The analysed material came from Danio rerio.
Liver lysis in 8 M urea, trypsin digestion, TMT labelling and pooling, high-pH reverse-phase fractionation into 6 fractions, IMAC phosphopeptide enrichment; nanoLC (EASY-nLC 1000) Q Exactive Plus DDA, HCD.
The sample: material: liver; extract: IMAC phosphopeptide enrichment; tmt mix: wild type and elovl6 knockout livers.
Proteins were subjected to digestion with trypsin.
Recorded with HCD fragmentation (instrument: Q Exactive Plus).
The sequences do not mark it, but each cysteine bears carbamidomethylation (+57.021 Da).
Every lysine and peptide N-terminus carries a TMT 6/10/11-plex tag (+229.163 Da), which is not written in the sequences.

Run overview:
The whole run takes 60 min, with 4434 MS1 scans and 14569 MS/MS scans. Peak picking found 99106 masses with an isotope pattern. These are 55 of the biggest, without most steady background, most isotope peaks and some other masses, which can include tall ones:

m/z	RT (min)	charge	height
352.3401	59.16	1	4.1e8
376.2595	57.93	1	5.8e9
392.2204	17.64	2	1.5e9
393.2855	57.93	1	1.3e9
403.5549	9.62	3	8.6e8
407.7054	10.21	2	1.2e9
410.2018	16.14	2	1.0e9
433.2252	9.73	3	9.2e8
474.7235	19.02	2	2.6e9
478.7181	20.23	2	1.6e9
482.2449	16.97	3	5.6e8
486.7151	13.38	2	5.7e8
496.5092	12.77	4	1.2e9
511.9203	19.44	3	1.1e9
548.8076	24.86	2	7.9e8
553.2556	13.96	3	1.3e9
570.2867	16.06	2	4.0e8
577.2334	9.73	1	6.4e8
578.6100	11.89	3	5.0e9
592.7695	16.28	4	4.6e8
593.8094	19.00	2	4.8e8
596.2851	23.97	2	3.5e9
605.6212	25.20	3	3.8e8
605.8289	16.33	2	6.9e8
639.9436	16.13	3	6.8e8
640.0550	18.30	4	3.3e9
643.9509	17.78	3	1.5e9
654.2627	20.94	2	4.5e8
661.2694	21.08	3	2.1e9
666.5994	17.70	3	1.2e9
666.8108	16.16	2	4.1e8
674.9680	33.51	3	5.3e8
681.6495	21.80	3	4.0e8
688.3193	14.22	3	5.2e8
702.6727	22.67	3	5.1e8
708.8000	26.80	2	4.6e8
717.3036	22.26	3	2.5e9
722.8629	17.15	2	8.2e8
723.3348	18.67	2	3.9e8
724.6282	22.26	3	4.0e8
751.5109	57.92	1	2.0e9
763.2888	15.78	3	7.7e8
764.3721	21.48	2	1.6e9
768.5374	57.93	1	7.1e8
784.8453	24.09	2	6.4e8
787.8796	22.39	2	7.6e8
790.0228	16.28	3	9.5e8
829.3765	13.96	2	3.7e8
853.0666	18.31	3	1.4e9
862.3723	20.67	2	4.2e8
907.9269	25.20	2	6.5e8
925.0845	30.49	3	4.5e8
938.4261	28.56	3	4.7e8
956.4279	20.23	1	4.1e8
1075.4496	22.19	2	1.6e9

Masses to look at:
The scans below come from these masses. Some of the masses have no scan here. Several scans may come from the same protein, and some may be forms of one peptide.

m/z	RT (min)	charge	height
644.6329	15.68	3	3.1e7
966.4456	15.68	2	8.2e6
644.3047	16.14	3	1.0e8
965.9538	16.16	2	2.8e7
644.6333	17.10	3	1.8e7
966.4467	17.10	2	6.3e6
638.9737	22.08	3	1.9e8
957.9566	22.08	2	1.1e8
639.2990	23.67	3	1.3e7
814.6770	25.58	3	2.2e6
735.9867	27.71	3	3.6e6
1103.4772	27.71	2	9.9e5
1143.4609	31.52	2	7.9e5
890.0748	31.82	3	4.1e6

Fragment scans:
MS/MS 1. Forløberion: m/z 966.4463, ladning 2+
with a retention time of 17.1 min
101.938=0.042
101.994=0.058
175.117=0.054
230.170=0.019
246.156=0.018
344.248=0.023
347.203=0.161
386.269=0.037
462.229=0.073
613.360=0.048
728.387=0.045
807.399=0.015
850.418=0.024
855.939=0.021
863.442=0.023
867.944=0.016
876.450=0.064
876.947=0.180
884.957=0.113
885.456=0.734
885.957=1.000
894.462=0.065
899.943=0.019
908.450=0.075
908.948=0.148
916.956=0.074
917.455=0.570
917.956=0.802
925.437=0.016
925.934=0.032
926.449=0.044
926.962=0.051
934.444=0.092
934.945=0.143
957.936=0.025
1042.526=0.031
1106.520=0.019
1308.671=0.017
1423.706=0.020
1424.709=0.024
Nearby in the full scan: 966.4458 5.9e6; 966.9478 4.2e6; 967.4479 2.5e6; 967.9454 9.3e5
Assignments: 175.12 y1, 230.17 cleaved tag, 246.16 y2, 347.20 y3, 386.27 b1, 462.23 y4, 613.36 b4-H3PO4, 728.39 b5-H3PO4, 917.46 p-H3PO4²⁺, 917.96 p-H3PO4²⁺ iso1, 934.44 p-CH4SO²⁺, 934.95 p-CH4SO²⁺ iso1, 957.94 p-NH3²⁺, 1042.53 y10-CH4SO, 1106.52 y10
Possible identities:
  RTGS[Phospho]N[Deamidated]AQAM[Oxidation]LNDTAR - strong

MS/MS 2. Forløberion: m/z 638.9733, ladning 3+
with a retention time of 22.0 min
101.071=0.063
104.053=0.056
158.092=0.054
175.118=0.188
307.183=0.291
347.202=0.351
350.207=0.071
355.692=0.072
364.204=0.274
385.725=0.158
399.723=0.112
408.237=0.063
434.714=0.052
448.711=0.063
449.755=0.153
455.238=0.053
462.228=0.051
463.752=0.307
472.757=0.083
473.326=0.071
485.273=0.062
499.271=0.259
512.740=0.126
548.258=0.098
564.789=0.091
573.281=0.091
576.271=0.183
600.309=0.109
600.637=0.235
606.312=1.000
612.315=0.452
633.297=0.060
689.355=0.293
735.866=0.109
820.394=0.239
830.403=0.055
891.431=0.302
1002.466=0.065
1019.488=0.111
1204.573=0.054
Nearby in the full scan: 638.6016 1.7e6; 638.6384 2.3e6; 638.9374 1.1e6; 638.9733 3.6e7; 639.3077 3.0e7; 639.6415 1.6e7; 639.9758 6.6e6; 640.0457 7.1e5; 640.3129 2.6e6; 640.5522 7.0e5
Against scan 1, this peptide measures about 16.98 Da lighter. Shared peaks include that scan's y1, y3 and y4.
Assignments: 101.07 imm(Q), 104.05 imm(M), 158.09 y1-NH3, 175.12 y1, 307.18 b4-H3PO4²⁺, 347.20 y3, 364.20 b5-H3PO4²⁺, 399.72 b6-H3PO4²⁺, 448.71 b6²⁺, 462.23 y4, 463.75 b7-H3PO4²⁺, 499.27 b8-H3PO4²⁺, 512.74 b7²⁺, 548.26 b8²⁺, 564.79 b9-H3PO4²⁺, 576.27 y5, 606.31 p-H3PO4³⁺, 633.30 p-NH3³⁺, 689.36 y6, 735.87 b12-H3PO4²⁺, 820.39 y7, 891.43 y8, 1002.47 y9-NH3, 1019.49 y9, 1204.57 y11
Possible identities:
  RTGS[Phospho]NAQAMLNDTAR - strong
  RT[Phospho]GSNAQAMLNDTAR - very weak
Too few site-determining ions to place the modification firmly.

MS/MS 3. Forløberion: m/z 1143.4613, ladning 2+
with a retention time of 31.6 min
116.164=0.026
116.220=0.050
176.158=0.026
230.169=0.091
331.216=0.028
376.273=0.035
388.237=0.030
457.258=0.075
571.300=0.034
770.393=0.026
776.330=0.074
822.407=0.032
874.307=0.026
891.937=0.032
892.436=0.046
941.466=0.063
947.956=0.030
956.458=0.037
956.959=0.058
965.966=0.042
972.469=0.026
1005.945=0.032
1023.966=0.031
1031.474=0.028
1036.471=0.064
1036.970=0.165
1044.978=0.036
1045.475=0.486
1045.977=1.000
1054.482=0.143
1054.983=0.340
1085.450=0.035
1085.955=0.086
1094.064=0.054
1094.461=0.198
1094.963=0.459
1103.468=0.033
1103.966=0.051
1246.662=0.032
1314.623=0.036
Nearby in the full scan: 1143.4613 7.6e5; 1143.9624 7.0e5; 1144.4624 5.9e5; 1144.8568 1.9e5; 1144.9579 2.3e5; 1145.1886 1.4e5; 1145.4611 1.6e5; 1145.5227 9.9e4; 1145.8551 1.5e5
Assignments: 230.17 cleaved tag, 331.22 b1, 388.24 b2, 457.26 b3-H3PO4, 571.30 b4-H3PO4, 770.39 b6-H3PO4, 776.33 y7-H3PO4, 874.31 y7, 972.47 b8-H3PO4, 1094.46 p-H3PO4²⁺, 1094.96 p-H3PO4²⁺ iso1, 1314.62 b11-H3PO4
Possible identities:
  TGS[Phospho]NAQAMLNDTARAS[Phospho]EC - moderate
  TGS[Phospho]NAQAMLNDT[Phospho]ARASEC - very weak
Too few site-determining ions to place the modification firmly.

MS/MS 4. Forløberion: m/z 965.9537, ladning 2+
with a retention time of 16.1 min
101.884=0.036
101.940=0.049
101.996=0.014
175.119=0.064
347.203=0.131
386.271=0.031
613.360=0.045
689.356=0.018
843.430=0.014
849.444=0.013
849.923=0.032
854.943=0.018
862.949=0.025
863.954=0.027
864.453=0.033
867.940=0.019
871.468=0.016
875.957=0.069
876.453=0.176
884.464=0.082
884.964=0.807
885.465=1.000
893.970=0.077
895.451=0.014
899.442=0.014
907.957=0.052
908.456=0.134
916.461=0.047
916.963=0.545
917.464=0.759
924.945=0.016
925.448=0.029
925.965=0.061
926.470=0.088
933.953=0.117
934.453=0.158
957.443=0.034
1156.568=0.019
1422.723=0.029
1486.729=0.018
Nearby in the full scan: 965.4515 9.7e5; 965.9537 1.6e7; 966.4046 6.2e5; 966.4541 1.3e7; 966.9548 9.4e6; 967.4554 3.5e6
Against scan 1, the neutral mass is about 0.99 Da lighter. Recurring here: that scan's b1, y1 and y3.
Assignments: 175.12 y1, 347.20 y3, 386.27 b1, 613.36 b4-H3PO4, 689.36 y6, 843.43 y8-CH4SO, 916.96 p-H3PO4²⁺, 917.46 p-H3PO4²⁺ iso1, 933.95 p-CH4SO²⁺, 934.45 p-CH4SO²⁺ iso1, 957.44 p-NH3²⁺, 1156.57 y11-CH4SO, 1486.73 b12-H3PO4
Possible identities:
  RTGS[Phospho]NAQAM[Oxidation]LNDTAR - moderate
  RT[Phospho]GSNAQAM[Oxidation]LNDTAR - very weak
Too few site-determining ions to place the modification firmly.

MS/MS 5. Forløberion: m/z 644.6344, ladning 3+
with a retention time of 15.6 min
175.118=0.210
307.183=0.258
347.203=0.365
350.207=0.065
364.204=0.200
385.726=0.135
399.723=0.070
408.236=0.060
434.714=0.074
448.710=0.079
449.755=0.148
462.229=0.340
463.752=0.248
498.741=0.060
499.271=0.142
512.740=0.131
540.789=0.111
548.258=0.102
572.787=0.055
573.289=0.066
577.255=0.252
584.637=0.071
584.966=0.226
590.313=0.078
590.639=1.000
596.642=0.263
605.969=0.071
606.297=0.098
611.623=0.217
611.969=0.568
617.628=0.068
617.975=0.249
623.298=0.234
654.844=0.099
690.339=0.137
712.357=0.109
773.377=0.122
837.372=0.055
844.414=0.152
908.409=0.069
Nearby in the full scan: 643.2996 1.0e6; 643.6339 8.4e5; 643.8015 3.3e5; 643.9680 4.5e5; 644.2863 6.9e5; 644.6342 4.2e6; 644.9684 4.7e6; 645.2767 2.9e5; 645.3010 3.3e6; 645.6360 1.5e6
The same neutral mass as scan 1, at another charge, but 2 min earlier. A modification may sit on another residue here, which would move the fragments between the two sites. Shared peaks include scan 1's y1, y3 and y4.
Assignments: 175.12 y1, 307.18 b4-H3PO4²⁺, 347.20 y3, 364.20 b5-H3PO4²⁺, 399.72 b6-H3PO4²⁺, 448.71 b6²⁺, 462.23 y4, 463.75 b7-H3PO4²⁺, 499.27 b8-H3PO4²⁺, 512.74 b7²⁺, 548.26 b8²⁺, 572.79 b9-H3PO4²⁺, 573.29 b9-H3PO4²⁺ iso1, 577.26 y5, 606.30 b3-H2O, 611.97 p-H3PO4³⁺, 623.30 p-CH4SO³⁺, 690.34 y6, 773.38 y7-CH4SO, 837.37 y7, 844.41 y8-CH4SO, 908.41 y8
Possible identities:
  RT[Phospho]GSNAQAM[Oxidation]LN[Deamidated]DTAR - strong

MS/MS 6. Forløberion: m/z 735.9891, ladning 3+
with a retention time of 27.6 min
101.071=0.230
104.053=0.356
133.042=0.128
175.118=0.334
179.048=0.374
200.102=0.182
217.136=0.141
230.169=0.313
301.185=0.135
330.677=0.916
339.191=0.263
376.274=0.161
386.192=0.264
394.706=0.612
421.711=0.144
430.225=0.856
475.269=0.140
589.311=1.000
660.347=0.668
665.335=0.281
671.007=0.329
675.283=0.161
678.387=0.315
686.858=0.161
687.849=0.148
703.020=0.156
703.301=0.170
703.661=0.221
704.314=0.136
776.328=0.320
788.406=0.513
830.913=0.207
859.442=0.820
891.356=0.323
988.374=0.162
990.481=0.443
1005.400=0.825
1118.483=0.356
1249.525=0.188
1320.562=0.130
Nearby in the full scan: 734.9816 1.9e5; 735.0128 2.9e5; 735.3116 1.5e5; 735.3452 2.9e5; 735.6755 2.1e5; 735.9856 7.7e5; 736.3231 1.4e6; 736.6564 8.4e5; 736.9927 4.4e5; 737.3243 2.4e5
Assignments: 101.07 imm(Q), 104.05 imm(M), 133.04 imm(C(cam)), 179.05 y1, 200.10 internal AQ, 230.17 cleaved tag, 475.27 b3, 589.31 b4, 660.35 b5, 675.28 y6-H3PO4, 776.33 y7-H3PO4, 788.41 b6, 830.91 b14²⁺, 859.44 b7, 891.36 y8-H3PO4, 990.48 b8, 1005.40 y9-H3PO4, 1118.48 y10-H3PO4, 1249.53 y11-H3PO4, 1320.56 y12-H3PO4
Possible identities:
  TGSNAQAMLNDTARAS[Phospho]EC - very strong

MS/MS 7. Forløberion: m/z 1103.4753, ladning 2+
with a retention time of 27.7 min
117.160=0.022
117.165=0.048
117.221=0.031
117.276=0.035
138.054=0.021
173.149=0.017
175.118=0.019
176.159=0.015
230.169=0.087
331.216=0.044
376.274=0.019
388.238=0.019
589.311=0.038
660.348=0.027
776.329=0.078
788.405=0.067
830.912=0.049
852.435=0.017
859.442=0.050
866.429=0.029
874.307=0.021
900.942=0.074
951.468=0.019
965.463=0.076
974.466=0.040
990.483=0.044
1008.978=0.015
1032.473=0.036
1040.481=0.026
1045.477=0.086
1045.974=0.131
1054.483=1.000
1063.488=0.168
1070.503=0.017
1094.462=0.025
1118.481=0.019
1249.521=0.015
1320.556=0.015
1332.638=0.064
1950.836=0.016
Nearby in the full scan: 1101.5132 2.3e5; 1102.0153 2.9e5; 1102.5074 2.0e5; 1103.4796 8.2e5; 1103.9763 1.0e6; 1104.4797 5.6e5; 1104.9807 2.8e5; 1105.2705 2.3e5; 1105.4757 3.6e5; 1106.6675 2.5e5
Same neutral mass as scan 6, at another charge and at about the same time. Shared peaks include that scan's b4, b5, b6, b7, b8 and b14²⁺.
Assignments: 230.17 cleaved tag, 331.22 b1, 388.24 b2, 589.31 b4, 660.35 b5, 776.33 y7-H3PO4, 788.41 b6, 830.91 b14²⁺, 859.44 b7, 866.43 b15²⁺, 874.31 y7, 900.94 b16-H3PO4²⁺, 965.46 b17-H3PO4²⁺, 990.48 b8, 1054.48 p-H3PO4²⁺, 1094.46 p-H2O²⁺, 1118.48 y10-H3PO4, 1249.52 y11-H3PO4, 1320.56 y12-H3PO4, 1332.64 b11
Possible identities:
  TGSNAQAMLNDTARAS[Phospho]EC - very strong

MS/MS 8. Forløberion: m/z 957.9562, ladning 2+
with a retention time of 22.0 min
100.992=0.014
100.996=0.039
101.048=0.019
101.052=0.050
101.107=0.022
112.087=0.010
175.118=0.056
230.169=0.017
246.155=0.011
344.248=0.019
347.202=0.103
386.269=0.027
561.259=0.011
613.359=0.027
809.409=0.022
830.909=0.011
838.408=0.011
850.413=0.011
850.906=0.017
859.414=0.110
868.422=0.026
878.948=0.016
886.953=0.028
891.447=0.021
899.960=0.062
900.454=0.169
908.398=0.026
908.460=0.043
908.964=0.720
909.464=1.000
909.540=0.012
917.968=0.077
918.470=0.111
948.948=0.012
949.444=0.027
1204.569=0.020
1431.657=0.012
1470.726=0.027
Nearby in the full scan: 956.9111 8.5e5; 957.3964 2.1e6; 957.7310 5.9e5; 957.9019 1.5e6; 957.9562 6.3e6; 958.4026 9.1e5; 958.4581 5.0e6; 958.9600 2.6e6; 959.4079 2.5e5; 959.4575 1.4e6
Same neutral mass as scan 2, in a different charge state and at about the same time. The peaks in common include that scan's y1, y3 and y11.
Assignments: 112.09 imm(R-NH3), 175.12 y1, 230.17 cleaved tag, 246.16 y2, 347.20 y3, 386.27 b1, 613.36 b4-H3PO4, 908.96 p-H3PO4²⁺, 909.46 p-H3PO4²⁺ iso1, 948.95 p-H2O²⁺, 949.44 p-NH3²⁺, 1204.57 y11, 1431.66 y14-H3PO4, 1470.73 b12-H3PO4
Possible identities:
  RTGS[Phospho]NAQAMLNDTAR - moderate
  RT[Phospho]GSNAQAMLNDTAR - very weak
Too few site-determining ions to place the modification firmly.

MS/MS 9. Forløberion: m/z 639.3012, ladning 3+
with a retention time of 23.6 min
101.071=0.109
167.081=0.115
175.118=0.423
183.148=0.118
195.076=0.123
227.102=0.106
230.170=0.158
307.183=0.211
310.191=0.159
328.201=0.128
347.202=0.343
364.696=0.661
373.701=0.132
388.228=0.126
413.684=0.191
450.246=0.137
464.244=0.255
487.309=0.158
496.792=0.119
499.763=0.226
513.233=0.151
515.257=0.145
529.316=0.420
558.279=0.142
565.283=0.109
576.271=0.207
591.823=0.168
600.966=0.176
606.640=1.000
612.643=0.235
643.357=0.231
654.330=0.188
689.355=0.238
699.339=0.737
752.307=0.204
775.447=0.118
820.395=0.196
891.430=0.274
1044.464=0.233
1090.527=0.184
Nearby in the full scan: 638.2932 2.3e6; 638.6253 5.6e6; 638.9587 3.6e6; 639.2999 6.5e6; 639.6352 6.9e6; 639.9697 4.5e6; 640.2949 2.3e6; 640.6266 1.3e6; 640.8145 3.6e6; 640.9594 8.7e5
Compared with scan 2, this peptide measures about 0.98 Da heavier. Shared peaks include scan 2's y1, y3, y5, y6, y7 and y8. Moved by the same mass, divided by the ion's charge: that scan's b7²⁺ to 513.23.
Assignments: 101.07 imm(Q), 175.12 y1, 230.17 cleaved tag, 307.18 b4-H3PO4²⁺, 347.20 y3, 364.70 b5-H3PO4²⁺, 413.68 b5²⁺, 464.24 b7-H3PO4²⁺, 499.76 b8-H3PO4²⁺, 513.23 b7²⁺, 565.28 b9-H3PO4²⁺, 576.27 y5, 606.64 p-H3PO4³⁺, 689.36 y6, 820.40 y7, 891.43 y8, 1090.53 y10
Possible identities:
  RTGS[Phospho]N[Deamidated]AQAMLNDTAR - strong

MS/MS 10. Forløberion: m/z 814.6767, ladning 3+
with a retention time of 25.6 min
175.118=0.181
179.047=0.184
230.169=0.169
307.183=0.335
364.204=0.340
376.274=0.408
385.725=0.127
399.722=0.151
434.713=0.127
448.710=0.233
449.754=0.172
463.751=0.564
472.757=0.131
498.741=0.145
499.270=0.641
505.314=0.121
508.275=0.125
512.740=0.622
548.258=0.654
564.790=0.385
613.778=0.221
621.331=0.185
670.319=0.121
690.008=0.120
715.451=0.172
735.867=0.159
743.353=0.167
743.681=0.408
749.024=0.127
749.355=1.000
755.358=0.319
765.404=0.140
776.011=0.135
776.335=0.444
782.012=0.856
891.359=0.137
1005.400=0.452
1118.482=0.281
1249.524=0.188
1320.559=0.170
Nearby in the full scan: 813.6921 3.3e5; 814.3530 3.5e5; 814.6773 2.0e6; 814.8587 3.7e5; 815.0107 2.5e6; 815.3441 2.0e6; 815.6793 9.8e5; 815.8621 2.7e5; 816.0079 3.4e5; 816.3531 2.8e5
Relative to scan 2, the neutral mass is about 527.11 Da heavier. Shared peaks include that scan's b6²⁺, b7²⁺ and b8²⁺.
Assignments: 179.05 y1, 230.17 cleaved tag, 307.18 b4-H3PO4²⁺, 364.20 b5-H3PO4²⁺, 399.72 b6-H3PO4²⁺, 448.71 b6²⁺, 463.75 b7-H3PO4²⁺, 499.27 b8-H3PO4²⁺, 512.74 b7²⁺, 548.26 b8²⁺, 564.79 b9-H3PO4²⁺, 613.78 b9²⁺, 621.33 b10-H3PO4²⁺, 670.32 b10²⁺, 735.87 b12-H3PO4²⁺, 776.34 y7-H3PO4, 782.01 p-H3PO4³⁺, 891.36 y8-H3PO4, 1005.40 y9-H3PO4, 1118.48 y10-H3PO4, 1249.52 y11-H3PO4, 1320.56 y12-H3PO4
Possible identities:
  RTGS[Phospho]NAQAMLNDTARAS[Phospho]EC - moderate
  RT[Phospho]GSNAQAMLNDTARAS[Phospho]EC - very weak
  RTGS[Phospho]NAQAMLNDT[Phospho]ARASEC - very weak
Too few site-determining ions to place the modification firmly.

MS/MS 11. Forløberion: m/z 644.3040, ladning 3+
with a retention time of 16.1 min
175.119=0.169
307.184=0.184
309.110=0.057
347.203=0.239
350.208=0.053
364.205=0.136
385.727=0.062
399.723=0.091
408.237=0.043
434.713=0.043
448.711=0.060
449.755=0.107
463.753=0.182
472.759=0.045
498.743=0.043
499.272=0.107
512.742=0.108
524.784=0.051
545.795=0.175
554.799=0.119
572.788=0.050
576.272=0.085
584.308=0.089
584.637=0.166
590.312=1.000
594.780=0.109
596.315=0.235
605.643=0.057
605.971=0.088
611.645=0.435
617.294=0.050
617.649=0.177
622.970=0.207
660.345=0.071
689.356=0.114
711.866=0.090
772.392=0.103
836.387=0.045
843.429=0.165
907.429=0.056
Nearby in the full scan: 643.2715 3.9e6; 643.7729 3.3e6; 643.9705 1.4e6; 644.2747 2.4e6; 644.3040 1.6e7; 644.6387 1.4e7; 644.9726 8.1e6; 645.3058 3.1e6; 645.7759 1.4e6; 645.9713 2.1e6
Relative to scan 5, this peptide measures about 0.99 Da lighter. The peaks in common include that scan's b6²⁺, b7²⁺, y1 and y3. Shifted by that mass: scan 5's y5 to 576.27, y6 to 689.36, y7 to 836.39, y8 to 907.43.
Assignments: 175.12 y1, 307.18 b4-H3PO4²⁺, 347.20 y3, 364.21 b5-H3PO4²⁺, 399.72 b6-H3PO4²⁺, 448.71 b6²⁺, 463.75 b7-H3PO4²⁺, 499.27 b8-H3PO4²⁺, 512.74 b7²⁺, 572.79 b9-H3PO4²⁺, 576.27 y5, 611.65 p-H3PO4³⁺, 622.97 p-CH4SO³⁺, 689.36 y6, 772.39 y7-CH4SO, 836.39 y7, 843.43 y8-CH4SO, 907.43 y8
Possible identities:
  RTGS[Phospho]NAQAM[Oxidation]LNDTAR - strong
  RT[Phospho]GSNAQAM[Oxidation]LNDTAR - very weak
Too few site-determining ions to place the modification firmly.

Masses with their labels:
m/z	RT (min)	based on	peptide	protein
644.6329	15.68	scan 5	RT[Phospho]GSNAQAM[Oxidation]LN[Deamidated]DTAR	fxyd3
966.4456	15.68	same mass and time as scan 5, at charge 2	RT[Phospho]GSNAQAM[Oxidation]LN[Deamidated]DTAR	fxyd3
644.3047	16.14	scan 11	RTGS[Phospho]NAQAM[Oxidation]LNDTAR (site uncertain)	fxyd3
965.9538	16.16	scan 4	RTGS[Phospho]NAQAM[Oxidation]LNDTAR (site uncertain)	fxyd3
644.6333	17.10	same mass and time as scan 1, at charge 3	RTGS[Phospho]N[Deamidated]AQAM[Oxidation]LNDTAR	fxyd3
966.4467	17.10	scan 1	RTGS[Phospho]N[Deamidated]AQAM[Oxidation]LNDTAR	fxyd3
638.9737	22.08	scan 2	RTGS[Phospho]NAQAMLNDTAR (site uncertain)	fxyd3
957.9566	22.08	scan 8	RTGS[Phospho]NAQAMLNDTAR (site uncertain)	fxyd3
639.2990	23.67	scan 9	RTGS[Phospho]N[Deamidated]AQAMLNDTAR	fxyd3
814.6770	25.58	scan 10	RTGS[Phospho]NAQAMLNDTARAS[Phospho]EC (site uncertain)	fxyd3
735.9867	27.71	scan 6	TGSNAQAMLNDTARAS[Phospho]EC	fxyd3
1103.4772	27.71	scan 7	TGSNAQAMLNDTARAS[Phospho]EC	fxyd3
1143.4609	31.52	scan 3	TGS[Phospho]NAQAMLNDTARAS[Phospho]EC (site uncertain)	fxyd3
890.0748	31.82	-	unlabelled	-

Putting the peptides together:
- Scans 1, 2, 3, 4, 5, 6, 7, 8, 9, 10 and 11: 3 peptides of Phospholemman isoform X1 (fxyd3, A0AC58HGF2). These scans cover residues 71-89 of its 89 residues.